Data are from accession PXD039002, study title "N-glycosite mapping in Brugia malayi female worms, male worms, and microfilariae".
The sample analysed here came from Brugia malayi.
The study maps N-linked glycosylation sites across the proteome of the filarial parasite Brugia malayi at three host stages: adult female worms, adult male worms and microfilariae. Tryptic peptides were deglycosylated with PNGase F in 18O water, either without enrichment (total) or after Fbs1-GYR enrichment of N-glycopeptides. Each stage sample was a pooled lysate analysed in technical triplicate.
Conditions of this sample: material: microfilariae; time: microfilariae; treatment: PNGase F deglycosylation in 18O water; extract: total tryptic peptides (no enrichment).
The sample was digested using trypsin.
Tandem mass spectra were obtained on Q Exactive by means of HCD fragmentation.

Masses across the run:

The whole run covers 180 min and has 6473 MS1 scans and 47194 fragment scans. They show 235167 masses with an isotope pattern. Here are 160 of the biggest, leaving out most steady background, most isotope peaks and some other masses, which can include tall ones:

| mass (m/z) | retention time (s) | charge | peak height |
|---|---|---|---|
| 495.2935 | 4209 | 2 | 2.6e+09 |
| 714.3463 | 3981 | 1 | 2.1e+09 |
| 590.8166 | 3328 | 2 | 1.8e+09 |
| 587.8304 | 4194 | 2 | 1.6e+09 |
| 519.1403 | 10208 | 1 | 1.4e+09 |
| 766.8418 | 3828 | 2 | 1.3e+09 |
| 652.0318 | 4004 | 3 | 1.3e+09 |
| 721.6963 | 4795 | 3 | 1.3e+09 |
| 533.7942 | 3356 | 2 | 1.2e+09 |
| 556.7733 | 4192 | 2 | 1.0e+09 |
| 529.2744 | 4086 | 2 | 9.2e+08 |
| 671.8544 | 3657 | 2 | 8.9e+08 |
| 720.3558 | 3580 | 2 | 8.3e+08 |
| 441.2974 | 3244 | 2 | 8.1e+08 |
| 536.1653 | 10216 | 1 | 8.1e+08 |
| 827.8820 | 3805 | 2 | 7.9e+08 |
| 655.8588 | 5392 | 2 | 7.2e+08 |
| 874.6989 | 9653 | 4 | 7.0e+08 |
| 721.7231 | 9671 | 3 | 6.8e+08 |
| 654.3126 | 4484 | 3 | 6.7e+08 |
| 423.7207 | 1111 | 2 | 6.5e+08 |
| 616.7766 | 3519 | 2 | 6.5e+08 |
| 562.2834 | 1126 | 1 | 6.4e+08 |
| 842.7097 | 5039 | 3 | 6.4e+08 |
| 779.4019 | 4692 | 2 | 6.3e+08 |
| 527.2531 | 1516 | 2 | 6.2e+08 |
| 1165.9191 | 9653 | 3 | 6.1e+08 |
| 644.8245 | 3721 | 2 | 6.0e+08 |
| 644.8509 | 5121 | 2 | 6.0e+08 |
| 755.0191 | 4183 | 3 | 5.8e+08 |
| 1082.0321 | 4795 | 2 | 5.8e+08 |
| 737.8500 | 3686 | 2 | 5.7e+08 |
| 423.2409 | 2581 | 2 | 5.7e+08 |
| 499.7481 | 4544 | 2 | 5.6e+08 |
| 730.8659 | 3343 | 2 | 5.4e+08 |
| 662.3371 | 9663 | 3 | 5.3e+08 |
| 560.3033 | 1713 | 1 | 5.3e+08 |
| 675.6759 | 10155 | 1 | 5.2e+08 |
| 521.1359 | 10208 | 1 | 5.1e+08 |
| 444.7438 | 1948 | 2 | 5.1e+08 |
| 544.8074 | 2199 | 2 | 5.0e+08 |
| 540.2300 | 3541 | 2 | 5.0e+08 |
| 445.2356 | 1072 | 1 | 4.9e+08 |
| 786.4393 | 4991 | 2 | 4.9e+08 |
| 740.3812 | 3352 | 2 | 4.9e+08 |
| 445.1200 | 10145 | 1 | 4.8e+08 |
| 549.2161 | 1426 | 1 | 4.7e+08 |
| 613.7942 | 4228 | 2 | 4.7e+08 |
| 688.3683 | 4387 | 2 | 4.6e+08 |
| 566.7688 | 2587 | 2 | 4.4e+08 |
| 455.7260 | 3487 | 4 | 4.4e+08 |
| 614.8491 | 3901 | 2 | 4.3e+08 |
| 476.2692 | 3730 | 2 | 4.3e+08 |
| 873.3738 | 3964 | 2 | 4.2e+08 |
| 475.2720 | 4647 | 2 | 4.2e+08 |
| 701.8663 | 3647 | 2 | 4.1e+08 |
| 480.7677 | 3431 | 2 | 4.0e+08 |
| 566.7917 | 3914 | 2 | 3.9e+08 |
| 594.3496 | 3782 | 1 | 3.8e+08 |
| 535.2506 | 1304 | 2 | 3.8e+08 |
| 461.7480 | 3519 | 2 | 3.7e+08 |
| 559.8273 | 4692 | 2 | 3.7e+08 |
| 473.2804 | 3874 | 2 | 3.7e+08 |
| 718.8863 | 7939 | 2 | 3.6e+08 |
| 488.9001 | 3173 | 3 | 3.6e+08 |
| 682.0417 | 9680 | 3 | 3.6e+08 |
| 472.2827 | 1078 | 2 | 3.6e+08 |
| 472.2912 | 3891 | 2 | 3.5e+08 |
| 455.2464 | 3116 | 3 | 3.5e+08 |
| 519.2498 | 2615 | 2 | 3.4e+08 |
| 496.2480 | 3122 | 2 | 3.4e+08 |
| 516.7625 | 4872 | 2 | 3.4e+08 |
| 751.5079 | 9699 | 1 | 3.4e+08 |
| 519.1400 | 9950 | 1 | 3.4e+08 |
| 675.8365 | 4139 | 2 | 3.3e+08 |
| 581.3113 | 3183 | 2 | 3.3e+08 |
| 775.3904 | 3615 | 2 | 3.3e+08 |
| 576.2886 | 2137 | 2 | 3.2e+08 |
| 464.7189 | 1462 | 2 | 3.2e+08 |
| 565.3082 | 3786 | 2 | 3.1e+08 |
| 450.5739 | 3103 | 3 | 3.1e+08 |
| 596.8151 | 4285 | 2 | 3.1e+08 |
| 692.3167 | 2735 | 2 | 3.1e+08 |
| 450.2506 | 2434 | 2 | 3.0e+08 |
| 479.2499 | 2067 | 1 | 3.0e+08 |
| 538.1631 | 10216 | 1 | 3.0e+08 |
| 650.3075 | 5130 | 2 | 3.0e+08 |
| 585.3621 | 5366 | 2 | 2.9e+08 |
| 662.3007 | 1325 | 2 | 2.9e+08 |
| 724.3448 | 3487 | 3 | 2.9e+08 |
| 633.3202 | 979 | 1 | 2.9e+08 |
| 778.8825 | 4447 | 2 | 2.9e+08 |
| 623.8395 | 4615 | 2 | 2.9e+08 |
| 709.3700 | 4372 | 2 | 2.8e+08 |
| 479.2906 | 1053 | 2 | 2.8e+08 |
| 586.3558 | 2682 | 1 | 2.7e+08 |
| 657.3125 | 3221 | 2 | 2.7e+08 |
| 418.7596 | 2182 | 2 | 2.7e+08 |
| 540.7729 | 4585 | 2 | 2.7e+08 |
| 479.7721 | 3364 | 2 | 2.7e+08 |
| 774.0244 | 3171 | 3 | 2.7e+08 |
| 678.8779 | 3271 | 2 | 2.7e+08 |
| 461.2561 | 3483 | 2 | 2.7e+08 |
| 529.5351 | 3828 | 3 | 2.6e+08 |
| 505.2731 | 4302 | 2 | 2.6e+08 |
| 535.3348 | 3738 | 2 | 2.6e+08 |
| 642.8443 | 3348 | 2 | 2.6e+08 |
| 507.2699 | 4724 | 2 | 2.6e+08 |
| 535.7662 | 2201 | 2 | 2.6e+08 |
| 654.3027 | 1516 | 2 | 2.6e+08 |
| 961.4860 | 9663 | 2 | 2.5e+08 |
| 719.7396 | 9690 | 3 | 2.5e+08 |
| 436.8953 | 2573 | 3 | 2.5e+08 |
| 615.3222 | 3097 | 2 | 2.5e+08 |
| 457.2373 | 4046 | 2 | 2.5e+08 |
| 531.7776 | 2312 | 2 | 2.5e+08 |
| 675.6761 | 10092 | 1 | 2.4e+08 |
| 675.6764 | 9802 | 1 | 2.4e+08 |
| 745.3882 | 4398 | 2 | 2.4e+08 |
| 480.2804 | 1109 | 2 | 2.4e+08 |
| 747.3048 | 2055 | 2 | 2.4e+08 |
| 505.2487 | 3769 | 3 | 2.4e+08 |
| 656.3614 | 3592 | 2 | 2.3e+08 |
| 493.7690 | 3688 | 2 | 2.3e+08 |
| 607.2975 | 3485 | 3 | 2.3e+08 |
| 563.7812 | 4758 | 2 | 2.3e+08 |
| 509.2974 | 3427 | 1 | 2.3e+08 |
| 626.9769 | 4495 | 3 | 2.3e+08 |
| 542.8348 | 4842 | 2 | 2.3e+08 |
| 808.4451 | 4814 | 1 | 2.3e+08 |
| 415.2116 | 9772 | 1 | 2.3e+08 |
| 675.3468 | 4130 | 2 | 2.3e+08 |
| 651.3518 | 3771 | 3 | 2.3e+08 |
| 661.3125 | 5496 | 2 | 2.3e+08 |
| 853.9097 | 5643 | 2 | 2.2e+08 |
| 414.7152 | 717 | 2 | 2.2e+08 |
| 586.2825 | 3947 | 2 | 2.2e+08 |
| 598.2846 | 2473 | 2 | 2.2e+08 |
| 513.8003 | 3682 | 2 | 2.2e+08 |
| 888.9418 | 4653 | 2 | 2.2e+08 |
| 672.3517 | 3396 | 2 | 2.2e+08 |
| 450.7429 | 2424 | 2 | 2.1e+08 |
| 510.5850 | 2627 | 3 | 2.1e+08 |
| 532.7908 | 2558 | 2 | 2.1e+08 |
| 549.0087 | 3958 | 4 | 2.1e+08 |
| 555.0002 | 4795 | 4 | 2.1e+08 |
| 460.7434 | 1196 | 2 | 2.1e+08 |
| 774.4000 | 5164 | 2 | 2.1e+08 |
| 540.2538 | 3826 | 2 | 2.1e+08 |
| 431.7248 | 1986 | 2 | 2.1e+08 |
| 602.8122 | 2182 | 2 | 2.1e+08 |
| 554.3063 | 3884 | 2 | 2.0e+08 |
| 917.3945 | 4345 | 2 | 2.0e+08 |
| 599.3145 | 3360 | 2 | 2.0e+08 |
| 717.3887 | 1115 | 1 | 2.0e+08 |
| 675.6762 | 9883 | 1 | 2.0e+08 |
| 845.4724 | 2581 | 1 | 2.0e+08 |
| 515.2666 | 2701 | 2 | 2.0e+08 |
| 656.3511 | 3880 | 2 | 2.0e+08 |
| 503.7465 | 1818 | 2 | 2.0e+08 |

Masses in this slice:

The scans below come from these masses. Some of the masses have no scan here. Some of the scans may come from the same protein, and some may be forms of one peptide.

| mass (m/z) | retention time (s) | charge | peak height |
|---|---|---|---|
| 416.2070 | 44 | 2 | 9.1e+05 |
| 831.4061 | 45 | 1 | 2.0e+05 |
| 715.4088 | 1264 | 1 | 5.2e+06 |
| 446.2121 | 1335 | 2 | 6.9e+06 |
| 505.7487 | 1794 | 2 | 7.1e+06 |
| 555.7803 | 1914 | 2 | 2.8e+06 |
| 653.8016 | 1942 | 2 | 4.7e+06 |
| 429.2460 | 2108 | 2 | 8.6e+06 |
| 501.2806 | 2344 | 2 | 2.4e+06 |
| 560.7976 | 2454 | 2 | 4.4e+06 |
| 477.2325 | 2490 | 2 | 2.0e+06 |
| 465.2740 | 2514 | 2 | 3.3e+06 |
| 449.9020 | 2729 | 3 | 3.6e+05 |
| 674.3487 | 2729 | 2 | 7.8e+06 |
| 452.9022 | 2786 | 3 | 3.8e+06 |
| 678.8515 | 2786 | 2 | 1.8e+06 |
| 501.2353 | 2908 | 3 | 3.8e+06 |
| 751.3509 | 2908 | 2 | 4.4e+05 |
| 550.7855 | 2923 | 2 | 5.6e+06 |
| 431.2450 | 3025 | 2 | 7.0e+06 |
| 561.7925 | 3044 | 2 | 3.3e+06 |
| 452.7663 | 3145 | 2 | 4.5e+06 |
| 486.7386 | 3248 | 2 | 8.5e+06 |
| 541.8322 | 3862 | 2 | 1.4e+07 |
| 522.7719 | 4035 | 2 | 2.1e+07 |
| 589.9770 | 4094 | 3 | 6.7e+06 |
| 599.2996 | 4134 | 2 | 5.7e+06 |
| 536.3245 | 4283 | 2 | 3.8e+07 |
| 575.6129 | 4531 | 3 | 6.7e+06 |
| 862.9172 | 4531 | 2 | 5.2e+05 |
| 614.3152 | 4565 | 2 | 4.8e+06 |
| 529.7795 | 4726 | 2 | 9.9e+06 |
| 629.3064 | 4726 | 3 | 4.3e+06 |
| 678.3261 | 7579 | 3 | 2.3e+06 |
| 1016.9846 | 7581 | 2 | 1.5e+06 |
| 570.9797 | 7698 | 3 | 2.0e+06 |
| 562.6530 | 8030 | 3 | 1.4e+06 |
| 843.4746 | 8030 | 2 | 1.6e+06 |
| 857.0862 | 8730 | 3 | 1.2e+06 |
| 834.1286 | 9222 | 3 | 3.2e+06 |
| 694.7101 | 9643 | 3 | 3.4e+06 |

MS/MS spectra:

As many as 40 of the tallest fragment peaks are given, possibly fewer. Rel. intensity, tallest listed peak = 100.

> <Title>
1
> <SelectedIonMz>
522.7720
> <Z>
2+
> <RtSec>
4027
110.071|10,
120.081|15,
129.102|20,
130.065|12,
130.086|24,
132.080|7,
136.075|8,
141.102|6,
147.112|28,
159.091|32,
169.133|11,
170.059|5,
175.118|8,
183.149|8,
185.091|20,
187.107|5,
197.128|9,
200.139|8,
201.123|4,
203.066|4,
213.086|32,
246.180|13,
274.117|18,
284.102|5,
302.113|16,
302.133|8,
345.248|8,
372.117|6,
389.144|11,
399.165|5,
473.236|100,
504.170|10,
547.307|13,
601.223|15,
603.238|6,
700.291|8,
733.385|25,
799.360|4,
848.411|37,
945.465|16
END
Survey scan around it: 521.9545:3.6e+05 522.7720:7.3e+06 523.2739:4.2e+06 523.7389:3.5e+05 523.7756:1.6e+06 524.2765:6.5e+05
Sequence: VPDWSDVVK
Confidence in the match: 99%
From: 40S ribosomal protein S19S, putative (bma-rps-19.2, A0A0K0J045)
Peak identities: 129.10 [y1-18], 130.09 [y1-17], 147.11 [y1], 159.09 [Imm-W], 169.13 [a2], 185.09 [PD-28 internal], 197.13 [b2], 203.07 [SD internal], 213.09 [PD internal], 246.18 [y2], 274.12 [WS internal], 302.11 [DW internal], 302.13 [SDV internal], 345.25 [y3], 389.14 [DWS internal], 399.17 [PDW internal], 473.24 [y8^2+], 504.17 [DWSD internal], 547.31 [y5], 601.22 [PDWSD internal], 700.29 [b6], 733.39 [y6], 799.36 [b7], 848.41 [y7], 945.47 [y8]

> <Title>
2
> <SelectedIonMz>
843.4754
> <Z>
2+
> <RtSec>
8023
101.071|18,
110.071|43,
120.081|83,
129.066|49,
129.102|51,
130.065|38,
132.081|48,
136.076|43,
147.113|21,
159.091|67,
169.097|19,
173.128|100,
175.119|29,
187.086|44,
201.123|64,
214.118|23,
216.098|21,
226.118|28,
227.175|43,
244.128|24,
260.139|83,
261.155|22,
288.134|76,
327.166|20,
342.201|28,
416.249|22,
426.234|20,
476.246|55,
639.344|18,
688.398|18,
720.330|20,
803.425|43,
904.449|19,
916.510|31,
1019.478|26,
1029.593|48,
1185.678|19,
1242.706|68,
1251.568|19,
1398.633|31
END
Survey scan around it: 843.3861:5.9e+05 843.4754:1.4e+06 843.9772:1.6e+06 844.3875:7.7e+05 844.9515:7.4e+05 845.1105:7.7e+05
Sequence: SLSGVGGVLIDVLSQNK
Confidence in the match: 99%
From: KH domain containing protein (Bma-nova-1, A0A4E9FP06)
Peak identities: 101.07 [Imm-Q], 129.10 [y1-18], 147.11 [y1], 173.13 [a2], 201.12 [b2], 214.12 [GVG internal], 244.13 [y2-17], 261.16 [y2], 327.17 [b4-18], 342.20 [LID internal], 426.23 [b5-18], 476.25 [y4], 639.34 [b8-18], 688.40 [y6], 803.43 [y7], 916.51 [y8], 1029.59 [y9], 1185.68 [y11], 1242.71 [y12]

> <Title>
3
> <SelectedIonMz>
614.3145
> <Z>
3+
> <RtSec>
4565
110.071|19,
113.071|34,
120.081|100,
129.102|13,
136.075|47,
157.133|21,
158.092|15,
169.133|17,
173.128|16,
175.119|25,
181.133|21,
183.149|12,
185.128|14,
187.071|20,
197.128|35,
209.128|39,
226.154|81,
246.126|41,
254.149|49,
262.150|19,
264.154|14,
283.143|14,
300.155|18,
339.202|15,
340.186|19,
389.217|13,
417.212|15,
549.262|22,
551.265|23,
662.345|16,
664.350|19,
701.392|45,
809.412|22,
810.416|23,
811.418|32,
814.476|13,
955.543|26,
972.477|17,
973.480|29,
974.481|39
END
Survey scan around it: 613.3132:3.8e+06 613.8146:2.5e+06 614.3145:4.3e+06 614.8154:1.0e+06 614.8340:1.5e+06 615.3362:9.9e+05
Sequence: EEALATVPGGTNIPETNK
Confidence in the match: 20%
Other possibilities: KRM[Oxidation]EIVEEFNSLSNK isolated at M+1 (10%)
From: Vacuolar fusion protein MON1 homolog (Bma-sand-1, A0A4E9ETX7), if the peptide is right
Peak identities, assuming the first: 129.10 [y1-18], 246.13 [y4^2+], 664.35 [y13^2+], 701.39 [y6], 811.42 [b8], 973.48 [y9]

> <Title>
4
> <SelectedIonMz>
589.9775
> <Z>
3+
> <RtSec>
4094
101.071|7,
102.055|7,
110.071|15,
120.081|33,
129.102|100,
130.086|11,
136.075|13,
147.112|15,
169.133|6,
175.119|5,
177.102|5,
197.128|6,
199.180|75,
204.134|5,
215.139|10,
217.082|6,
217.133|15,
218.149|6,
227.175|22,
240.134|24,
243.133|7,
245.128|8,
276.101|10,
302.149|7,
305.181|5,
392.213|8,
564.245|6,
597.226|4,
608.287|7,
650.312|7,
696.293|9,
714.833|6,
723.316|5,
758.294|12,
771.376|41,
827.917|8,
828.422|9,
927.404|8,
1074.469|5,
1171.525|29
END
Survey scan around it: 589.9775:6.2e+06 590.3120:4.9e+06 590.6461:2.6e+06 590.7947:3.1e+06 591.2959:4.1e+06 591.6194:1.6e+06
Sequence: IIIEKPFGFDSESSAK
Confidence in the match: 99%
From: Glucose-6-phosphate 1-dehydrogenase (bma-gspd-1, A0A0K0IYU1)
Peak identities: 102.06 [Imm-E], 120.08 [Imm-F], 129.10 [y1-18], 130.09 [y1-17], 147.11 [y1], 199.18 [a2], 215.14 [IE-28 internal], 217.08 [SE internal], 217.13 [PF-28 internal], 218.15 [y2], 227.18 [b2], 243.13 [IE internal], 245.13 [PF internal], 302.15 [PFG internal], 305.18 [y3], 392.21 [y4], 564.25 [PFGFD internal], 608.29 [y6], 650.31 [y12^2+], 714.83 [y13^2+], 723.32 [y7], 771.38 [y14^2+], 827.92 [y15^2+], 828.42 [y15^2+ 13C], 927.40 [y9], 1074.47 [y10], 1171.53 [y11]

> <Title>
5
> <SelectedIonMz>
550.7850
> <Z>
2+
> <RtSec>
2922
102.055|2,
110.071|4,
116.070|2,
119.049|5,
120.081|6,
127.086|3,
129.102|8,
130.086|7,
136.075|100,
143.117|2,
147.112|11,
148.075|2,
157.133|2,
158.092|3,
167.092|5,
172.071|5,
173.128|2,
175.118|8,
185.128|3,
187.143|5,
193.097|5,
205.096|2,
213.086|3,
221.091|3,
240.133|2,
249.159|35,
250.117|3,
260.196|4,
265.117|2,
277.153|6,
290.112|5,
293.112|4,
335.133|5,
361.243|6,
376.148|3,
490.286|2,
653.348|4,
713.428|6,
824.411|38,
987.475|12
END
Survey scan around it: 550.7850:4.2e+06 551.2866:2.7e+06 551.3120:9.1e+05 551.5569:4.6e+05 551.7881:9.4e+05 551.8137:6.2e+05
Sequence: LYGNYETLK
Confidence in the match: 99%
From: Bm7154, isoform b (Bma-clp-1.2, A0A0K0JR49)
Peak identities: 102.06 [Imm-E], 129.10 [y1-18], 130.09 [y1-17], 136.08 [Imm-Y], 147.11 [y1], 172.07 [GN internal], 193.10 [YG-28 internal], 221.09 [YG internal], 249.16 [a2], 260.20 [y2], 265.12 [YE-28 internal], 277.15 [b2], 293.11 [YE internal], 335.13 [YGN internal], 361.24 [y3], 490.29 [y4], 653.35 [y5], 824.41 [y7], 987.48 [y8]

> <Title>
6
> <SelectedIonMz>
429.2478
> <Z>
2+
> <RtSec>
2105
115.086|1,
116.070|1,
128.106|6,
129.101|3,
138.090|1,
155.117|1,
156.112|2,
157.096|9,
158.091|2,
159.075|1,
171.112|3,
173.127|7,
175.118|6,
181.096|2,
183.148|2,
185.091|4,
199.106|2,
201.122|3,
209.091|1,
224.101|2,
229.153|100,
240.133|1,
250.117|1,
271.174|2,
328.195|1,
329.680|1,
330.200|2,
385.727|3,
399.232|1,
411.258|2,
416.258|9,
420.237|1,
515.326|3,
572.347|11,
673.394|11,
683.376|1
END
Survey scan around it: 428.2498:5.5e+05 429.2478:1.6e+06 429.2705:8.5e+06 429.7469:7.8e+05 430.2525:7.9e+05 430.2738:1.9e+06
Sequence: SPTGVGALR
Confidence in the match: 99%
From: 40S ribosomal protein S19S, putative (bma-rps-19.2, A0A0K0J045)
Peak identities: 157.10 [a2], 158.09 [y1-17], 175.12 [y1], 185.09 [b2], 271.17 [y2-17], 328.20 [y7-18^2+], 385.73 [y8^2+], 399.23 [y4-17], 416.26 [y4], 420.24 [precursor-18^2+], 515.33 [y5], 572.35 [y6], 673.39 [y7]

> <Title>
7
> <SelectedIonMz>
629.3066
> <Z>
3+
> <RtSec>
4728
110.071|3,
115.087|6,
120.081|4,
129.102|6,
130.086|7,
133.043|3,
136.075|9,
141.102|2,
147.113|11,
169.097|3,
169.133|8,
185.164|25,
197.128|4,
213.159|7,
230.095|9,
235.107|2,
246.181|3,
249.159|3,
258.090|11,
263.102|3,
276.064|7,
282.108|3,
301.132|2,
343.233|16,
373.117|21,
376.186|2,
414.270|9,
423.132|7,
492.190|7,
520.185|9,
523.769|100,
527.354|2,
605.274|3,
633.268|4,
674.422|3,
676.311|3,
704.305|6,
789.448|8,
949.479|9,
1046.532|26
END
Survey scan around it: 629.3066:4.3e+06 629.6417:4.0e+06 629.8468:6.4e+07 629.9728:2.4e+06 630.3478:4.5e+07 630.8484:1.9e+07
Sequence: TDNNDIVLSHIESLC[Carbamidomethyl]R
Confidence in the match: 60%
From: Transcription elongation factor SPT5 (bma-spt-5, A0A0K0JGQ4), if the peptide is right
Peak identities: 110.07 [Imm-H], 133.04 [Imm-C(cam)]

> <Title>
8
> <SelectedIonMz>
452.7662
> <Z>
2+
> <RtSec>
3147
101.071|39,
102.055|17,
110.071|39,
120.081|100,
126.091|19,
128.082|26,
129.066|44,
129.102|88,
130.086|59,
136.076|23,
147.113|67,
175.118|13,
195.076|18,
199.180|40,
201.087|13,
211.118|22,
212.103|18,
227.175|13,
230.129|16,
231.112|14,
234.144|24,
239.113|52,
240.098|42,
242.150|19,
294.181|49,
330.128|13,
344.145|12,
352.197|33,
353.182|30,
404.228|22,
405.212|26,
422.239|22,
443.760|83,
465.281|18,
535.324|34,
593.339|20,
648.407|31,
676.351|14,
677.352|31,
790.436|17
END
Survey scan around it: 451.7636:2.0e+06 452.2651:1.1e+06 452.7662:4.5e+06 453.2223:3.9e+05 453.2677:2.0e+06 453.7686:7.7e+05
Sequence: QQLLQFK
Confidence in the match: 99%
From: Bm4088 (Bm4088, A0A0H5S167)
Peak identities: 101.07 [a1], 120.08 [Imm-F], 129.10 [y1-18], 130.09 [y1-17], 147.11 [y1], 199.18 [LL-28 internal], 227.18 [LL internal], 239.11 [b2-18], 240.10 [b2-17], 242.15 [QL internal], 294.18 [y2], 352.20 [b3-18], 353.18 [b3-17], 404.23 [y3-18], 405.21 [y3-17], 422.24 [y3], 443.76 [precursor-18^2+], 465.28 [b4-18], 535.32 [y4], 593.34 [b5-18], 648.41 [y5]

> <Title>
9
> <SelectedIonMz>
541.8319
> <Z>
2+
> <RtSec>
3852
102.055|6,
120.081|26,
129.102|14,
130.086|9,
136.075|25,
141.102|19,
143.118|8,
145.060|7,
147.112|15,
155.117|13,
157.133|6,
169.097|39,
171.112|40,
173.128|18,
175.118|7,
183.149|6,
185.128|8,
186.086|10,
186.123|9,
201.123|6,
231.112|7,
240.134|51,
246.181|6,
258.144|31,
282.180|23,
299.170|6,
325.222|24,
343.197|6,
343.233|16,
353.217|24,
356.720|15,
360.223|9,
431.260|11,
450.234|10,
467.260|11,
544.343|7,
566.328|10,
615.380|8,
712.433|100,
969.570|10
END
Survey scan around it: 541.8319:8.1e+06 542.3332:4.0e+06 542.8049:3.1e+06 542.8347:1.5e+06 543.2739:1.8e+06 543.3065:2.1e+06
Sequence: IGSIPALANVK
Confidence in the match: 99%
From: Bm241 (Bm241, A0A0J9XP41)
Peak identities: 129.10 [y1-18], 130.09 [y1-17], 141.10 [PA-28 internal], 143.12 [a2], 145.06 [GS internal], 147.11 [y1], 157.13 [AL-28 internal], 169.10 [PA internal], 171.11 [b2], 173.13 [SI-28 internal], 185.13 [AL internal], 186.09 [AN internal], 201.12 [SI internal], 240.13 [b3-18], 246.18 [y2], 258.14 [b3], 282.18 [IPA internal], 299.17 [LAN internal], 343.20 [y3-17], 353.22 [b4-18], 356.72 [y7^2+], 360.22 [y3], 431.26 [y4], 467.26 [PALAN internal], 544.34 [y5], 566.33 [PALANV internal], 615.38 [y6], 712.43 [y7], 969.57 [y10]

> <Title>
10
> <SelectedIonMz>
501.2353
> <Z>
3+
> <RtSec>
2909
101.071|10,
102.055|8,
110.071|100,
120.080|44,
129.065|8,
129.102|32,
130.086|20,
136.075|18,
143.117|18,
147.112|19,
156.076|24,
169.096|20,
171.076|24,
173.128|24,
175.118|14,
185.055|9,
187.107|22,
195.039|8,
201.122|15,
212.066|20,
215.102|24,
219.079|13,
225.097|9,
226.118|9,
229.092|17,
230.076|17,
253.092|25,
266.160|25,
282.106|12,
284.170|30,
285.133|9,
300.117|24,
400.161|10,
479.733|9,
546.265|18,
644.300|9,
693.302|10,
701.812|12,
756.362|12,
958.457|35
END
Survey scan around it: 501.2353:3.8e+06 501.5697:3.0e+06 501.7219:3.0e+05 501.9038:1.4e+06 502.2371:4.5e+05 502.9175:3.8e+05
Sequence: VDNNTPSDIFDHK
Confidence in the match: 99%
From: KH domain containing protein (Bma-nova-1, A0A4E9FP06)
Peak identities: 110.07 [Imm-H], 120.08 [Imm-F], 129.10 [y1-18], 130.09 [y1-17], 147.11 [y1], 187.11 [a2], 215.10 [b2], 225.10 [DH-28 internal], 229.09 [NN internal], 230.08 [DN internal], 253.09 [DH internal], 266.16 [y2-18], 282.11 [PSD-18 internal], 284.17 [y2], 300.12 [PSD internal], 400.16 [FDH internal], 479.73 [y8^2+], 546.27 [y4], 644.30 [y11^2+], 693.30 [y12-17^2+], 701.81 [y12^2+], 756.36 [y6-18], 958.46 [y8]

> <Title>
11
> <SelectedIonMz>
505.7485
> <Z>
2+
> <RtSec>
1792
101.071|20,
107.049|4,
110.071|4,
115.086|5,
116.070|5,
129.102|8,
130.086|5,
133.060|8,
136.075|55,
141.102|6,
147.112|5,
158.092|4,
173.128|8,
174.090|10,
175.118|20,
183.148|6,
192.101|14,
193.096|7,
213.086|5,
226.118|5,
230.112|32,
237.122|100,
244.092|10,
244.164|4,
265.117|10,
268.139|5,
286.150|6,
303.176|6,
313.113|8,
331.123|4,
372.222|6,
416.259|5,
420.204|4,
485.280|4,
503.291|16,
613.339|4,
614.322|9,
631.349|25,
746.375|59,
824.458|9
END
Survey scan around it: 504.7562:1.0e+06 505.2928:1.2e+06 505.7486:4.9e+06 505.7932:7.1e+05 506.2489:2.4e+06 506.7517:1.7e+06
Sequence: TYDQSLQR
Confidence in the match: 99%
From: Bm241 (Bm241, A0A0J9XP41)
Peak identities: 101.07 [Imm-Q], 136.08 [Imm-Y], 158.09 [y1-17], 175.12 [y1], 237.12 [a2], 244.09 [DQ internal], 265.12 [b2], 286.15 [y2-17], 303.18 [y2], 313.11 [DQS-18 internal], 331.12 [DQS internal], 416.26 [y3], 485.28 [y4-18], 503.29 [y4], 613.34 [y5-18], 614.32 [y5-17], 631.35 [y5], 746.38 [y6]

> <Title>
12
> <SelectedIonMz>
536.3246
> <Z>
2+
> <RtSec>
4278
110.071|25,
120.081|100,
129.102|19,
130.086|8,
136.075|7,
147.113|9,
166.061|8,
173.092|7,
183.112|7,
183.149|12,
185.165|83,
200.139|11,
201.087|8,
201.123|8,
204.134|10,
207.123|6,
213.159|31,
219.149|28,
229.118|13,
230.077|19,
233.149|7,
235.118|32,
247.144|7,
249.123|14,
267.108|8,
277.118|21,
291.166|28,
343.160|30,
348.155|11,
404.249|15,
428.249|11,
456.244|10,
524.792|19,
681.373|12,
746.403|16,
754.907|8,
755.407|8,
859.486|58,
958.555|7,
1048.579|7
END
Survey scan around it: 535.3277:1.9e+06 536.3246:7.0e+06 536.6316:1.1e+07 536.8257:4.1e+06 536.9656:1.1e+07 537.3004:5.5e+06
Sequence: IVLDNIISGK
Confidence in the match: 99%
From: Bm7154, isoform b (Bma-clp-1.2, A0A0K0JR49)
Peak identities: 129.10 [y1-18], 130.09 [y1-17], 147.11 [y1], 185.17 [a2], 204.13 [y2], 213.16 [b2], 291.17 [y3], 343.16 [LDN internal], 404.25 [y4], 428.25 [NIIS internal], 456.24 [LDNI internal], 746.40 [y7], 859.49 [y8], 958.56 [y9]

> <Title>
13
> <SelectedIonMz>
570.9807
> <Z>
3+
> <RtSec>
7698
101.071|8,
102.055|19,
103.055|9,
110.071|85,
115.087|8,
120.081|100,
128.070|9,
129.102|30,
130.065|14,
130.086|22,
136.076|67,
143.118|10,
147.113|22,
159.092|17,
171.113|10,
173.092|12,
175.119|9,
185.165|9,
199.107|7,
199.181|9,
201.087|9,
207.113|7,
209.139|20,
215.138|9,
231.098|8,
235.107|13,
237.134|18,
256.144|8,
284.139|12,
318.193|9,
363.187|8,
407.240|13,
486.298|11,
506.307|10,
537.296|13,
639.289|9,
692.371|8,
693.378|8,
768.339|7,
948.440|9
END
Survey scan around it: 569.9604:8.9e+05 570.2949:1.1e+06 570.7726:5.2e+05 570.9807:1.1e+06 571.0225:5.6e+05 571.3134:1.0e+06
Sequence: TPQFEHPWLLTTLK
Confidence in the match: 60%
From: Bm4140 (Bm4140, A0A0I9N6A8), if the peptide is right
Peak identities: 101.07 [Imm-Q], 102.06 [Imm-E], 110.07 [Imm-H], 120.08 [Imm-F], 129.10 [y1-18], 130.09 [y1-17], 147.11 [y1], 159.09 [Imm-W], 171.11 [a2], 199.11 [b2], 215.14 [LT internal], 256.14 [PW-28 internal], 284.14 [PW internal], 486.30 [y8^2+], 537.30 [y13^3+], 639.29 [PQFEH internal]

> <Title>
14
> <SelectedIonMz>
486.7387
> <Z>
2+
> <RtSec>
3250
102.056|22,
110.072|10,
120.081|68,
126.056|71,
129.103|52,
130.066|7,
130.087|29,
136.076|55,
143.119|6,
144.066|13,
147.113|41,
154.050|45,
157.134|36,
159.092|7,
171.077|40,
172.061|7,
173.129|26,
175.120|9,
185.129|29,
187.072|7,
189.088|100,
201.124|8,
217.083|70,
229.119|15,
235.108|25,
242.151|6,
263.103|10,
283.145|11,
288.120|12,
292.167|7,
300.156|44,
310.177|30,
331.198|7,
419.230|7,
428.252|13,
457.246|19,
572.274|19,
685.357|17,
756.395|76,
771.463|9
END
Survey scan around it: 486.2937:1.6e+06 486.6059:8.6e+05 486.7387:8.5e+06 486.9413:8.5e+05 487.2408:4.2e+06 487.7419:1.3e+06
Sequence: SEALDFYK
Confidence in the match: 99%
From: Bm7154, isoform b (Bma-clp-1.2, A0A0K0JR49)
Peak identities: 102.06 [Imm-E], 120.08 [Imm-F], 129.10 [y1-18], 130.09 [y1-17], 136.08 [Imm-Y], 147.11 [y1], 157.13 [AL-28 internal], 185.13 [AL internal], 189.09 [a2], 201.12 [LD-28 internal], 217.08 [b2], 229.12 [LD internal], 235.11 [DF-28 internal], 263.10 [DF internal], 288.12 [b3], 292.17 [y2-18], 300.16 [ALD internal], 310.18 [y2], 457.25 [y3], 572.27 [y4], 685.36 [y5], 756.40 [y6]

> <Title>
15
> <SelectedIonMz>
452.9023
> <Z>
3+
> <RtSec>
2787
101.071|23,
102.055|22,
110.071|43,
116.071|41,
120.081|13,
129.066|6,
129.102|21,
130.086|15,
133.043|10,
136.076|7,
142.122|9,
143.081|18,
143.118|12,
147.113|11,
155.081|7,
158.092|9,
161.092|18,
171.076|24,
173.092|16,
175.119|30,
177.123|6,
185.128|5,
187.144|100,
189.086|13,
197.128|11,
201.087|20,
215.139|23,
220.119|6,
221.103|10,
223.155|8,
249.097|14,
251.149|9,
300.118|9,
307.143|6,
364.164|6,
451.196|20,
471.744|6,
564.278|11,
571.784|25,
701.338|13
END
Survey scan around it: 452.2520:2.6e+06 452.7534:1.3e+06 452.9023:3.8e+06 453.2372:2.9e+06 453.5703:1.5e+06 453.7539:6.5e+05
Sequence: TLAEIQHLSGC[Carbamidomethyl]K
Confidence in the match: 99%
From: KH domain containing protein (Bma-nova-1, A0A4E9FP06)
Peak identities: 101.07 [Imm-Q], 102.06 [Imm-E], 110.07 [Imm-H], 129.10 [y1-18], 130.09 [y1-17], 133.04 [Imm-C(cam)], 147.11 [y1], 173.09 [AE-28 internal], 185.13 [LA internal], 187.14 [a2], 197.13 [b2-18], 201.09 [AE internal], 215.14 [b2], 223.16 [HL-28 internal], 251.15 [HL internal], 307.14 [y2], 364.16 [y3], 451.20 [y4], 471.74 [y8^2+], 564.28 [y5], 571.78 [y10^2+], 701.34 [y6]

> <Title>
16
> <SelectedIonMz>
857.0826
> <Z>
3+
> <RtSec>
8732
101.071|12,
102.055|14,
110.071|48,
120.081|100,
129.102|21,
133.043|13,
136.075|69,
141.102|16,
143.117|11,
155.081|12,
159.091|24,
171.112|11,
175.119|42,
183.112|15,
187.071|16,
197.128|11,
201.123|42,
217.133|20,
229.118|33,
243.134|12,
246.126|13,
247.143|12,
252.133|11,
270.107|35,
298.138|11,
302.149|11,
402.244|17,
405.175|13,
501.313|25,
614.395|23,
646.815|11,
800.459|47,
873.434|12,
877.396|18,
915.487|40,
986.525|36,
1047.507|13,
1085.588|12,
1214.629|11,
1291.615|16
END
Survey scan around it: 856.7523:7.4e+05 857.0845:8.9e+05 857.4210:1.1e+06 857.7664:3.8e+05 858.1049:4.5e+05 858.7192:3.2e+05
Sequence: DLSC[Carbamidomethyl]IFSPGDYVEVADGELVNLR isolated at M+1
Confidence in the match: 99%
From: Transcription elongation factor SPT5 (bma-spt-5, A0A0K0JGQ4)
Peak identities: 102.06 [Imm-E], 120.08 [Imm-F], 133.04 [Imm-C(cam)], 136.08 [Imm-Y], 143.12 [VA-28 internal], 155.08 [PG internal], 171.11 [VA internal], 175.12 [y1], 187.07 [AD internal], 201.12 [a2], 229.12 [b2], 243.13 [EL internal], 270.11 [PGD internal], 298.14 [b3-18], 402.24 [y3], 501.31 [y4], 614.40 [y5], 800.46 [y7], 873.43 [y16^2+], 915.49 [y8], 986.53 [y9], 1085.59 [y10], 1214.63 [y11]

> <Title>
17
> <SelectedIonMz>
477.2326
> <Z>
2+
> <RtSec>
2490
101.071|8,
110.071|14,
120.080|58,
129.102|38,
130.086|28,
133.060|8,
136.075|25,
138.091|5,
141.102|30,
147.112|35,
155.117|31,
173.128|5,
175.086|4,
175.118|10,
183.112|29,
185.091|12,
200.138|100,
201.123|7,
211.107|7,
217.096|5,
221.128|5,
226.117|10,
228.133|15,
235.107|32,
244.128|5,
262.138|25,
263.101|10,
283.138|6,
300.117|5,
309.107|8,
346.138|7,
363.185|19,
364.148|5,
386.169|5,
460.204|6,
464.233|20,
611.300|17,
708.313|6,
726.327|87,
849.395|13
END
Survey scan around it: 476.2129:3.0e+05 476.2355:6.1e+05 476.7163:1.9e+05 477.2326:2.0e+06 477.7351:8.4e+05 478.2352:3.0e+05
Sequence: NIDFTTDK
Confidence in the match: 99%
From: Bm4088 (Bm4088, A0A0H5S167)
Peak identities: 120.08 [Imm-F], 129.10 [y1-18], 130.09 [y1-17], 147.11 [y1], 200.14 [a2], 211.11 [b2-17], 228.13 [b2], 235.11 [DF-28 internal], 244.13 [y2-18], 262.14 [y2], 263.10 [DF internal], 346.14 [DFT-18 internal], 363.19 [y3], 364.15 [DFT internal], 464.23 [y4], 611.30 [y5], 708.31 [y6-18], 726.33 [y6]

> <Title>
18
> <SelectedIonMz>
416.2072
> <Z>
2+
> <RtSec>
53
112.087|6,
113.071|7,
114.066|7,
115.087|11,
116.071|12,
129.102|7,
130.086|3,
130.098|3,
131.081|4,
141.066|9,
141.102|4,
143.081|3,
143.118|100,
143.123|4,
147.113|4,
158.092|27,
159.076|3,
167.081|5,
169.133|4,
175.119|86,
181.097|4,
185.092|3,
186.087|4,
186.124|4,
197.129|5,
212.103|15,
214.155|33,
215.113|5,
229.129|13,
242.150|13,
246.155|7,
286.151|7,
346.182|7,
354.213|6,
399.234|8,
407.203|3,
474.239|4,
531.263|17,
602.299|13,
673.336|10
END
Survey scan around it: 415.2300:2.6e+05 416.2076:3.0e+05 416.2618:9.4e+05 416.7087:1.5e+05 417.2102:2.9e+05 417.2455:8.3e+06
Sequence: GTAAGQGNR
Confidence in the match: 99%
From: KH domain containing protein (Bma-nova-1, A0A4E9FP06)
Peak identities: 112.09 [Imm-R-17], 115.09 [AA-28 internal], 131.08 [a2], 141.07 [b2-18], 143.08 [AA internal], 158.09 [y1-17], 159.08 [b2], 175.12 [y1], 186.09 [GQ internal], 212.10 [b3-18], 346.18 [y3], 407.20 [precursor-18^2+], 474.24 [y4], 531.26 [y5], 602.30 [y6], 673.34 [y7]

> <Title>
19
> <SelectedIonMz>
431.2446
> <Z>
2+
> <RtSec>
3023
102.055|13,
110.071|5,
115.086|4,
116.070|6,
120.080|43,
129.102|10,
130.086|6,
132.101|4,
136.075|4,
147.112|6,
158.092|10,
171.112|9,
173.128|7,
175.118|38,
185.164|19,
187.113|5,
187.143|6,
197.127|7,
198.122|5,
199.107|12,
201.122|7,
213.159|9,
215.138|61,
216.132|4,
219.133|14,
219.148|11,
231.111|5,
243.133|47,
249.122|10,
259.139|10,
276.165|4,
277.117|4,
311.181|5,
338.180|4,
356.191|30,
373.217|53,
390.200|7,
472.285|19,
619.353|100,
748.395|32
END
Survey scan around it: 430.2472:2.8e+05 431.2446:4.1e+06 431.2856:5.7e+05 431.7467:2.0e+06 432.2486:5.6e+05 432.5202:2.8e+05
Sequence: IEFVPTR
Confidence in the match: 99%
From: BMA-HEH-1 (Bm1_35600, A0A8L7SKE0)
Peak identities: 102.06 [Imm-E], 120.08 [Imm-F], 158.09 [y1-17], 171.11 [PT-28 internal], 175.12 [y1], 197.13 [VP internal], 199.11 [PT internal], 215.14 [a2], 243.13 [b2], 249.12 [EF-28 internal], 259.14 [y2-17], 276.17 [y2], 277.12 [EF internal], 356.19 [y3-17], 373.22 [y3], 390.20 [b3], 472.29 [y4], 619.35 [y5], 748.40 [y6]

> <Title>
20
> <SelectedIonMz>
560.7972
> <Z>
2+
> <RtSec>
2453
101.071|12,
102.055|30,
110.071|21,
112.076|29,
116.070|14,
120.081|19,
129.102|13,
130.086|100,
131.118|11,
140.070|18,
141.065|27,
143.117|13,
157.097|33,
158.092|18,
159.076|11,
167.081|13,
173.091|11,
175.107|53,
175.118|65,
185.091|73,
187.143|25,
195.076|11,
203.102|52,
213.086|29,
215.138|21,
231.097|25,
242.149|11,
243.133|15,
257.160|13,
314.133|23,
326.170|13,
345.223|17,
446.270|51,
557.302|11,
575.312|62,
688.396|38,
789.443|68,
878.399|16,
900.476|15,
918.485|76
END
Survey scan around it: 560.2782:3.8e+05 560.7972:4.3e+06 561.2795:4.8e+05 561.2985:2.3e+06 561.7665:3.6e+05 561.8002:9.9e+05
Sequence: TTETLETAVR
Confidence in the match: 99%
From: BMA-HEH-1 (Bm1_35600, A0A8L7SKE0)
Peak identities: 102.06 [Imm-E], 158.09 [y1-17], 173.09 [TA internal], 175.11 [a2], 175.12 [y1], 185.09 [b2-18], 187.14 [TL-28 internal], 203.10 [b2], 213.09 [TE-18 internal], 215.14 [TL internal], 231.10 [TE internal], 243.13 [LE internal], 257.16 [y2-17], 314.13 [b3-18], 345.22 [y3], 446.27 [y4], 557.30 [y5-18], 575.31 [y5], 688.40 [y6], 789.44 [y7], 900.48 [y8-18], 918.49 [y8]

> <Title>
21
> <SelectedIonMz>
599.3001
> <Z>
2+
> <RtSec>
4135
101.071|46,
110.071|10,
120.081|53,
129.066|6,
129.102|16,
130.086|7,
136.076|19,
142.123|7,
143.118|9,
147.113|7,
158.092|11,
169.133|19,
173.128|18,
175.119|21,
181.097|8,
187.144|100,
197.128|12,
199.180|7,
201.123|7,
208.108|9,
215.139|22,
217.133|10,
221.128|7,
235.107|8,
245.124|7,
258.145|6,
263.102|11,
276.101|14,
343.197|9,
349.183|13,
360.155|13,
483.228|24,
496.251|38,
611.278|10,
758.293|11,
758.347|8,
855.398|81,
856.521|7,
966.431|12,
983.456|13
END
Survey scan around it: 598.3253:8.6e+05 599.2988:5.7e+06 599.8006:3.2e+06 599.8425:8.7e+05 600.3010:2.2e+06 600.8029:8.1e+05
Sequence: TIQPFDFSSR
Confidence in the match: 99%
From: KH domain containing protein (Bma-nova-1, A0A4E9FP06)
Peak identities: 101.07 [Imm-Q], 120.08 [Imm-F], 158.09 [y1-17], 175.12 [y1], 187.14 [a2], 197.13 [b2-18], 215.14 [b2], 235.11 [FS internal], 245.12 [y2-17], 263.10 [FD internal], 343.20 [b3], 349.18 [y3], 360.16 [PFD internal], 483.23 [y8-18^2+], 496.25 [y4], 611.28 [y5], 758.35 [y6], 855.40 [y7], 966.43 [y8-17], 983.46 [y8]

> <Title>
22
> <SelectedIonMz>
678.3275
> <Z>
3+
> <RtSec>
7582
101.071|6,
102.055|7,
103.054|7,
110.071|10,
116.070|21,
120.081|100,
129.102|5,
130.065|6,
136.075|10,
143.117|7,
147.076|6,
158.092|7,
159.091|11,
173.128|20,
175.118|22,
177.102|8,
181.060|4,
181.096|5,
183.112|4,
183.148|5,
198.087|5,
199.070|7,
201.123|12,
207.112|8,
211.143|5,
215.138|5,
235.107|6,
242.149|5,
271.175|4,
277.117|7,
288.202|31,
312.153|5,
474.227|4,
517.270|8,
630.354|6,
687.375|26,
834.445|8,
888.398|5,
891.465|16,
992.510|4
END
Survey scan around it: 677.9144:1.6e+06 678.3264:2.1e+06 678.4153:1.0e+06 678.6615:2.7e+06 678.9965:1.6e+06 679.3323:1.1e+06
Sequence: ESLQSFSDFTGFGLNDLR
Confidence in the match: 90%
From: Bm241 (Bm241, A0A0J9XP41)
Peak identities: 101.07 [Imm-Q], 102.06 [a1], 120.08 [Imm-F], 158.09 [y1-17], 173.13 [SL-28 internal], 175.12 [y1], 183.11 [SL-18 internal], 199.07 [b2-18], 201.12 [SL internal], 207.11 [SF-28 internal], 235.11 [SF internal], 242.15 [LQ internal], 271.18 [y2-17], 288.20 [y2], 312.15 [b3-18], 517.27 [y4], 630.35 [y5], 687.38 [y6], 834.45 [y7], 891.47 [y8], 992.51 [y9]

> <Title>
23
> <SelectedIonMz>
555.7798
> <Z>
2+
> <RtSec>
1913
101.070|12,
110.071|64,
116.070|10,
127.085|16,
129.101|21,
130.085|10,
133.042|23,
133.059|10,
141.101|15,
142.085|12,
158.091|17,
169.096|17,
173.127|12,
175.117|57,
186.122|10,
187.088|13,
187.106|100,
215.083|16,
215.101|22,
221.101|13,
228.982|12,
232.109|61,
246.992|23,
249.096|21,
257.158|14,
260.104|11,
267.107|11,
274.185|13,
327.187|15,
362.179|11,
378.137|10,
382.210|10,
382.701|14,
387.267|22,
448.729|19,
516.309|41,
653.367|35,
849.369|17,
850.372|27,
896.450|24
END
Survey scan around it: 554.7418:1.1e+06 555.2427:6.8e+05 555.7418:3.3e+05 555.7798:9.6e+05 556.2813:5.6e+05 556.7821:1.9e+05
Sequence: DVDQHEIVR
Confidence in the match: 99%
From: 40S ribosomal protein S19S, putative (bma-rps-19.2, A0A0K0J045)
Peak identities: 101.07 [Imm-Q], 110.07 [Imm-H], 158.09 [y1-17], 175.12 [y1], 187.11 [a2], 215.10 [b2], 249.10 [HE-18 internal], 257.16 [y2-17], 267.11 [HE internal], 274.19 [y2], 327.19 [y5^2+], 382.21 [y6-18^2+], 382.70 [y6-17^2+], 387.27 [y3], 448.73 [y7^2+], 516.31 [y4], 653.37 [y5], 896.45 [y7]

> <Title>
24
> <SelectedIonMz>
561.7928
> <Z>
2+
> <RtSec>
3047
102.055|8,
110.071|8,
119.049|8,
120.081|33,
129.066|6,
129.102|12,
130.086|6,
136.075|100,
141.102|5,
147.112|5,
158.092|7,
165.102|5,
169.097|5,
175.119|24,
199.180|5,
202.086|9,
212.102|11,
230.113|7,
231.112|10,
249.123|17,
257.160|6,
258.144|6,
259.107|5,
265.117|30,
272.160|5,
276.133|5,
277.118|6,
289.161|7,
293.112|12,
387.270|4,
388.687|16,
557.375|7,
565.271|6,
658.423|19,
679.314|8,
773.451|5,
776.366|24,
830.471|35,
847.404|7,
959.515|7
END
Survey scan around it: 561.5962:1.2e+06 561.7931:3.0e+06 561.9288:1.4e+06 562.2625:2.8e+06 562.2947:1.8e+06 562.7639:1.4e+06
Sequence: YEGDTGLIVR
Confidence in the match: 99%
From: Transcription elongation factor SPT5 (bma-spt-5, A0A0K0JGQ4)
Peak identities: 102.06 [Imm-E], 136.08 [Imm-Y], 158.09 [y1-17], 175.12 [y1], 257.16 [y2-17], 265.12 [a2], 272.16 [TGL internal], 293.11 [b2], 387.27 [y3], 557.38 [y5], 658.42 [y6], 773.45 [y7], 830.47 [y8], 959.52 [y9]

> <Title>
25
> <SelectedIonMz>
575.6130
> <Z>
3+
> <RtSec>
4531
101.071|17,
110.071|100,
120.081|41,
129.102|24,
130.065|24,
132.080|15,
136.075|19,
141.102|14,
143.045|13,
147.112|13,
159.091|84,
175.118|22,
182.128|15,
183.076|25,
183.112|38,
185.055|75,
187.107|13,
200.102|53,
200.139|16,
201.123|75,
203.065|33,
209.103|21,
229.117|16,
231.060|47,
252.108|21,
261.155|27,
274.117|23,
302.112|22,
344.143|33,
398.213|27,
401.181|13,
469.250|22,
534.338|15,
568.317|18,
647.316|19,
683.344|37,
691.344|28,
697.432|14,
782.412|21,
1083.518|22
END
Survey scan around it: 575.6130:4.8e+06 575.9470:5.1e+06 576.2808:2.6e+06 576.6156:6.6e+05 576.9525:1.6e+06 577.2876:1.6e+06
Sequence: DDLAQVDWVDVAHNK
Confidence in the match: 99%
From: Transcription elongation factor SPT5 (bma-spt-5, A0A0K0JGQ4)
Peak identities: 101.07 [Imm-Q], 110.07 [Imm-H], 129.10 [y1-18], 147.11 [y1], 159.09 [Imm-W], 200.10 [AQ internal], 201.12 [DL-28 internal], 203.07 [a2], 209.10 [AH internal], 229.12 [DL internal], 231.06 [b2], 252.11 [HN internal], 261.16 [y2], 274.12 [DW-28 internal], 302.11 [DW internal], 344.14 [b3], 398.21 [y3], 401.18 [VDW internal], 469.25 [y4], 568.32 [y5], 647.32 [y11-17^2+], 683.34 [y6], 691.34 [y12^2+], 782.41 [y7], 1083.52 [y9]

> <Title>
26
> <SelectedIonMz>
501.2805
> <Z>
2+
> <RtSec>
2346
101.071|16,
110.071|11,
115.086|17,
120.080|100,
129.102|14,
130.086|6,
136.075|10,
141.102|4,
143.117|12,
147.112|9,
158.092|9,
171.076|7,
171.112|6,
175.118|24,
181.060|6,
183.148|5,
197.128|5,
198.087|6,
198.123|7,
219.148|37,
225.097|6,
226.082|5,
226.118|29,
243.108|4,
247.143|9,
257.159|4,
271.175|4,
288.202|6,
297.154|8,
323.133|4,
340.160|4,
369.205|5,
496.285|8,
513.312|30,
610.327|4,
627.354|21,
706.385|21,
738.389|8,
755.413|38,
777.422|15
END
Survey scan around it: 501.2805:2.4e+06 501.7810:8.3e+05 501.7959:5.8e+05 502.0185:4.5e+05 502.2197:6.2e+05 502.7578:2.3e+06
Sequence: FVQNPQLR
Confidence in the match: 99%
From: Bm4088 (Bm4088, A0A0H5S167)
Peak identities: 101.07 [Imm-Q], 120.08 [Imm-F], 158.09 [y1-17], 175.12 [y1], 198.12 [PQ-28 internal], 219.15 [a2], 226.12 [PQ internal], 243.11 [QN internal], 247.14 [b2], 257.16 [y4^2+], 271.18 [y2-17], 288.20 [y2], 340.16 [QNP internal], 496.29 [y4-17], 513.31 [y4], 610.33 [y5-17], 627.35 [y5], 738.39 [y6-17], 755.41 [y6]

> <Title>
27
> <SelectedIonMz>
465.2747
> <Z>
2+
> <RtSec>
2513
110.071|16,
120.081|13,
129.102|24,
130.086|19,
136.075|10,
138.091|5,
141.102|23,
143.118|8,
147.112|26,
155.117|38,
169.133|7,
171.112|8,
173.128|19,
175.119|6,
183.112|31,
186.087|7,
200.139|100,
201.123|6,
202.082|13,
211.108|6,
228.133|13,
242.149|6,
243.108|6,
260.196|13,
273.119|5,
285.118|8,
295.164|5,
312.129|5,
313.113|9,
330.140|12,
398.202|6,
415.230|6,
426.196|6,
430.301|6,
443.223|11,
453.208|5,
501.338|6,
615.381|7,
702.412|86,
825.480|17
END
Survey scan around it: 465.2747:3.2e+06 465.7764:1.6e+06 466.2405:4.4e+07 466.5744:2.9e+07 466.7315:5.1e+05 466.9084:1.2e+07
Sequence: NISNAGLIK
Confidence in the match: 99%
From: Bm4088 (Bm4088, A0A0H5S167)
Peak identities: 129.10 [y1-18], 130.09 [y1-17], 143.12 [GL-28 internal], 147.11 [y1], 171.11 [GL internal], 173.13 [IS-28 internal], 183.11 [IS-18 internal], 186.09 [NA internal], 200.14 [a2], 201.12 [IS internal], 202.08 [SN internal], 211.11 [b2-17], 228.13 [b2], 242.15 [AGL internal], 243.11 [NAG internal], 260.20 [y2], 273.12 [SNA internal], 330.14 [SNAG internal], 430.30 [y4], 501.34 [y5], 615.38 [y6], 702.41 [y7]

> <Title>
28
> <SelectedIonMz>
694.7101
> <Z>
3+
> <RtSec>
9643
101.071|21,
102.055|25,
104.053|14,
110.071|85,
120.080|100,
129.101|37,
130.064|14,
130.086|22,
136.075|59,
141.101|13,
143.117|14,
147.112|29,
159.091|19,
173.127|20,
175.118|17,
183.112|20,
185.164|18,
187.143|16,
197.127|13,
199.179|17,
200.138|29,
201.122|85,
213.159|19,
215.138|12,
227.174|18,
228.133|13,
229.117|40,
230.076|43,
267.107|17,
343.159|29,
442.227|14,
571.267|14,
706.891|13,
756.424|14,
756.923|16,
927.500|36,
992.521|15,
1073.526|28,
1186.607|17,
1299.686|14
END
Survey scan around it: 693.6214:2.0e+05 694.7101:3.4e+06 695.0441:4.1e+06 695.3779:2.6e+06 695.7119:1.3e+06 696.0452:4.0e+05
Sequence: VEDNLVILLSDLTMHELK
Confidence in the match: 90%
From: Transcription elongation factor SPT5 (bma-spt-5, A0A0K0JGQ4)
Peak identities: 102.06 [Imm-E], 104.05 [Imm-M], 110.07 [Imm-H], 129.10 [y1-18], 130.09 [y1-17], 147.11 [y1], 201.12 [a2], 229.12 [b2], 343.16 [DNL internal], 442.23 [DNLV internal], 571.27 [b5], 706.89 [y12^2+], 756.42 [y13^2+], 756.92 [y13^2+ 13C], 927.50 [y16^2+], 1073.53 [y9], 1186.61 [y10], 1299.69 [y11]

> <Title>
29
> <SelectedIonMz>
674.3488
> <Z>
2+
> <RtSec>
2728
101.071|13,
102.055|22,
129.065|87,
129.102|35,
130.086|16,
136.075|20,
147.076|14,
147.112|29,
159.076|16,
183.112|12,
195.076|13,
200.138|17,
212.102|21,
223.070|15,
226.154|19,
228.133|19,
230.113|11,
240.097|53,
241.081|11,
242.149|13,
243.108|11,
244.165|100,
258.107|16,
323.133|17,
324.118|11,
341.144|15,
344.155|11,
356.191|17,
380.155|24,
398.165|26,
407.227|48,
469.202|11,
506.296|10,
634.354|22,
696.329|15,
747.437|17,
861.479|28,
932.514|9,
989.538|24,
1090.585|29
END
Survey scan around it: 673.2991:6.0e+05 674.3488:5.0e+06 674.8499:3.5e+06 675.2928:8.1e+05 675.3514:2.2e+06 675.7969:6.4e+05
Sequence: EQTGANIQVYPK
Confidence in the match: 99%
From: KH domain containing protein (Bma-nova-1, A0A4E9FP06)
Peak identities: 101.07 [Imm-Q], 102.06 [a1], 129.07 [GA internal], 129.10 [y1-18], 130.09 [y1-17], 136.08 [Imm-Y], 147.11 [y1], 159.08 [TG internal], 200.14 [NI-28 internal], 226.15 [y2-18], 228.13 [NI internal], 230.11 [a2], 240.10 [b2-18], 241.08 [b2-17], 242.15 [IQ internal], 243.11 [GAN internal], 244.17 [y2], 258.11 [b2], 341.14 [b3-18], 344.16 [TGAN internal], 356.19 [NIQ internal], 398.17 [b4-18], 407.23 [y3], 469.20 [b5-18], 506.30 [y4], 634.35 [y5], 696.33 [b7-18], 747.44 [y6], 861.48 [y7], 932.51 [y8], 989.54 [y9], 1090.59 [y10]

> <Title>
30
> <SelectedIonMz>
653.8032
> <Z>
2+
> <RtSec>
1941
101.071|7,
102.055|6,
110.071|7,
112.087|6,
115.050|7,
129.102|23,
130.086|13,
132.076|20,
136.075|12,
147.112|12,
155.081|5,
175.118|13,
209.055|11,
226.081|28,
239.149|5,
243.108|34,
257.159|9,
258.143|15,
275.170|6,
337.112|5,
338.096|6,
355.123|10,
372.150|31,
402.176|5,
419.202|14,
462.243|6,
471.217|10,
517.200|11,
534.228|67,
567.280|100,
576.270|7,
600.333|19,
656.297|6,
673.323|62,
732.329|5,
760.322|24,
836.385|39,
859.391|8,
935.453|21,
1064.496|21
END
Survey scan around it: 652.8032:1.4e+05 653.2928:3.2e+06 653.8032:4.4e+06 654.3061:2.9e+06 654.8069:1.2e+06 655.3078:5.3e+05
Sequence: NQEVYPGTNER
Confidence in the match: 99%
From: KH domain containing protein (Bma-nova-1, A0A4E9FP06)
Peak identities: 101.07 [Imm-Q], 102.06 [Imm-E], 112.09 [Imm-R-17], 136.08 [Imm-Y], 155.08 [PG internal], 175.12 [y1], 226.08 [b2-17], 243.11 [b2], 355.12 [b3-17], 372.15 [b3], 471.22 [b4], 576.27 [y5], 656.30 [y6-17], 673.32 [y6], 836.39 [y7], 935.45 [y8], 1064.50 [y9]

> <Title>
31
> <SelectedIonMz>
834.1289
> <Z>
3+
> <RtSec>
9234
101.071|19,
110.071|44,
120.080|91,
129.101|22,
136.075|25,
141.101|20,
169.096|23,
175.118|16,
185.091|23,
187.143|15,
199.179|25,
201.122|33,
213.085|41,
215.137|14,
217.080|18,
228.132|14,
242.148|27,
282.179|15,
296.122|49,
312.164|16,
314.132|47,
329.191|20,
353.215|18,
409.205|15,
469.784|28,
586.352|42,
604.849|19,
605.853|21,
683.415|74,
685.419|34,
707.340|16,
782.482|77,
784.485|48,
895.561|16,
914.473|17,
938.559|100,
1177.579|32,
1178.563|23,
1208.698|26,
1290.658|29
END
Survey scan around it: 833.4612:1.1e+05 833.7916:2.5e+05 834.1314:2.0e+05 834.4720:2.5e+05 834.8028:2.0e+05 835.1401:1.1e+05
Sequence: IIDNNHIDLEIPDTIVGAILGPR isolated at M+2
Confidence in the match: 90%
From: KH domain containing protein (Bma-nova-1, A0A4E9FP06)
Peak identities: 110.07 [Imm-H], 175.12 [y1], 199.18 [a2], 228.13 [VGA internal], 242.15 [GAI internal], 296.12 [PDT-18 internal], 312.16 [y3-17], 314.13 [PDT internal], 329.19 [y3], 604.85 [y12^2+], 683.42 [y7], 707.34 [b6], 782.48 [y8], 895.56 [y9], 1177.58 [b10], 1208.70 [y12], 1290.66 [b11]

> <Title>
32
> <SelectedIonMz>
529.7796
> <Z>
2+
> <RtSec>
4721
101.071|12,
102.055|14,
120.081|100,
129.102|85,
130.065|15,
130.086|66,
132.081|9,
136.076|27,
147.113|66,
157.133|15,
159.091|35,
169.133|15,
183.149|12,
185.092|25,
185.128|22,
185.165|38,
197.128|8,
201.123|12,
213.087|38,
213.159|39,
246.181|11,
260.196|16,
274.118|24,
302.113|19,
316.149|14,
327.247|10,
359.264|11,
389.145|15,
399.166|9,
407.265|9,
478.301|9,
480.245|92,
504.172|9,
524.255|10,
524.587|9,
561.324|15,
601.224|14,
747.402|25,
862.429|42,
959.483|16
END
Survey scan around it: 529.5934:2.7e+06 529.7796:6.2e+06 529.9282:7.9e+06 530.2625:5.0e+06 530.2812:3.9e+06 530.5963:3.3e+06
Sequence: VPDWSDLVK
Confidence in the match: 99%
From: a variant or close relative of 40S ribosomal protein S19S, putative (bma-rps-19.2, A0A0K0J045)
Peak identities: 129.10 [y1-18], 130.09 [y1-17], 147.11 [y1], 159.09 [Imm-W], 169.13 [a2], 197.13 [b2], 246.18 [y2], 316.15 [SDL internal], 359.26 [y3], 389.15 [DWS internal], 399.17 [PDW internal], 480.25 [y8^2+], 504.17 [DWSD internal], 561.32 [y5], 601.22 [PDWSD internal], 747.40 [y6], 862.43 [y7], 959.48 [y8]

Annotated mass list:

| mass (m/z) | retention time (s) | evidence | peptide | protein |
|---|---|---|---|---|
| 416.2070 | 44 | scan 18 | GTAAGQGNR | Bma-nova-1 |
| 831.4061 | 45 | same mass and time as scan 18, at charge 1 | GTAAGQGNR | Bma-nova-1 |
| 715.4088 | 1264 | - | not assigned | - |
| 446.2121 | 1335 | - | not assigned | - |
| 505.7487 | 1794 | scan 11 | TYDQSLQR | Bm241 |
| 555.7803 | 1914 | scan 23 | DVDQHEIVR | bma-rps-19.2 |
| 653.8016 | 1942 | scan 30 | NQEVYPGTNER | Bma-nova-1 |
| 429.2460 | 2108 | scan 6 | SPTGVGALR | bma-rps-19.2 |
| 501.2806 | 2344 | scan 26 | FVQNPQLR | Bm4088 (A0A0H5S167) |
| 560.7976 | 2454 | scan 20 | TTETLETAVR | BMA-HEH-1 (A0A8L7SKE0) |
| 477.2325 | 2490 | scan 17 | NIDFTTDK | Bm4088 (A0A0H5S167) |
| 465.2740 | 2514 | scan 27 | NISNAGLIK | Bm4088 (A0A0H5S167) |
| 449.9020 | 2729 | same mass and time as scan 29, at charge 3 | EQTGANIQVYPK | Bma-nova-1 |
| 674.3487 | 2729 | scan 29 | EQTGANIQVYPK | Bma-nova-1 |
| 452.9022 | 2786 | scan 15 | TLAEIQHLSGC[Carbamidomethyl]K | Bma-nova-1 |
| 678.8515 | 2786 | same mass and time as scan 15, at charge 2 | TLAEIQHLSGC[Carbamidomethyl]K | Bma-nova-1 |
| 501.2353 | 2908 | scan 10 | VDNNTPSDIFDHK | Bma-nova-1 |
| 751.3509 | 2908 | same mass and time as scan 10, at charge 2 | VDNNTPSDIFDHK | Bma-nova-1 |
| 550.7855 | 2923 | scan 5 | LYGNYETLK | Bma-clp-1.2 |
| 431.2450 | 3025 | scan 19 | IEFVPTR | BMA-HEH-1 (A0A8L7SKE0) |
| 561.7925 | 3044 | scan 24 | YEGDTGLIVR | bma-spt-5 |
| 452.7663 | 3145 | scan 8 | QQLLQFK | Bm4088 (A0A0H5S167) |
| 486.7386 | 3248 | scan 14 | SEALDFYK | Bma-clp-1.2 |
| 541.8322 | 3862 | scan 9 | IGSIPALANVK | Bm241 |
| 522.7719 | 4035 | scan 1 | VPDWSDVVK | bma-rps-19.2 |
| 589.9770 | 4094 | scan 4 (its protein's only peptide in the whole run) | IIIEKPFGFDSESSAK | bma-gspd-1 (rests on one peptide) |
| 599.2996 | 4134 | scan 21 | TIQPFDFSSR | Bma-nova-1 |
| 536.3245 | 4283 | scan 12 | IVLDNIISGK | Bma-clp-1.2 |
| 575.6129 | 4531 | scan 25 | DDLAQVDWVDVAHNK | bma-spt-5 |
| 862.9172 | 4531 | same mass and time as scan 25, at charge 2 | DDLAQVDWVDVAHNK | bma-spt-5 |
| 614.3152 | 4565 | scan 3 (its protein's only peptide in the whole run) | EEALATVPGGTNIPETNK (only a guess) | Bma-sand-1, if the peptide is right (rests on one peptide) |
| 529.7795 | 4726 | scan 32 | VPDWSDLVK | a variant or close relative of bma-rps-19.2 |
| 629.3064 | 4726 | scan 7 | TDNNDIVLSHIESLC[Carbamidomethyl]R (uncertain) | bma-spt-5, if the peptide is right |
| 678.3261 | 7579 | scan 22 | ESLQSFSDFTGFGLNDLR | Bm241 |
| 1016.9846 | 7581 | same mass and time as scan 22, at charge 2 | ESLQSFSDFTGFGLNDLR | Bm241 |
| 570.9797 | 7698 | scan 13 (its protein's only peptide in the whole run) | TPQFEHPWLLTTLK (uncertain) | Bm4140 (A0A0I9N6A8), if the peptide is right (rests on one peptide) |
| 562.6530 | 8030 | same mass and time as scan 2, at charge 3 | SLSGVGGVLIDVLSQNK | Bma-nova-1 |
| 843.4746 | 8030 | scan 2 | SLSGVGGVLIDVLSQNK | Bma-nova-1 |
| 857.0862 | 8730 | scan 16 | DLSC[Carbamidomethyl]IFSPGDYVEVADGELVNLR isolated at M+1 | bma-spt-5 |
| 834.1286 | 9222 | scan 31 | IIDNNHIDLEIPDTIVGAILGPR isolated at M+2 | Bma-nova-1 |
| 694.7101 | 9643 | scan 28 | VEDNLVILLSDLTMHELK | bma-spt-5 |

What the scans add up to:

- Scans 1, 6, 23 and 32: 4 peptides of 40S ribosomal protein S19S, putative (bma-rps-19.2, A0A0K0J045) or of its close relatives.
- Scans 2, 10, 15, 18, 21, 29, 30 and 31: 8 peptides of KH domain containing protein (Bma-nova-1, A0A4E9FP06). These scans cover residues 94-104, 130-142, 175-186, 258-267, 455-471, 491-513, 516-527 and 534-542 of its 584 residues.
- Scans 5, 12 and 14: 3 peptides of Bm7154, isoform b (Bma-clp-1.2, A0A0K0JR49). These scans cover residues 147-156, 182-189 and 338-346 of its 682 residues.
- Scans 8, 17, 26 and 27: 4 peptides of Bm4088 (Bm4088, A0A0H5S167). These scans cover residues 73-80, 180-188, 225-232 and 307-313 of its 347 residues.
- Scans 9, 11 and 22: 3 peptides of Bm241 (Bm241, A0A0J9XP41). These scans cover residues 27-45 and 73-90 of its 176 residues.
- Scans 16, 24, 25 and 28: 4 peptides of Transcription elongation factor SPT5 (bma-spt-5, A0A0K0JGQ4). These scans cover residues 300-314, 425-447 and 495-522 of its 1070 residues. Scan 7 may belong here too.
- Scans 19 and 20: 2 peptides of BMA-HEH-1 (Bm1_35600, A0A8L7SKE0). These scans cover residues 65-81 of its 166 residues.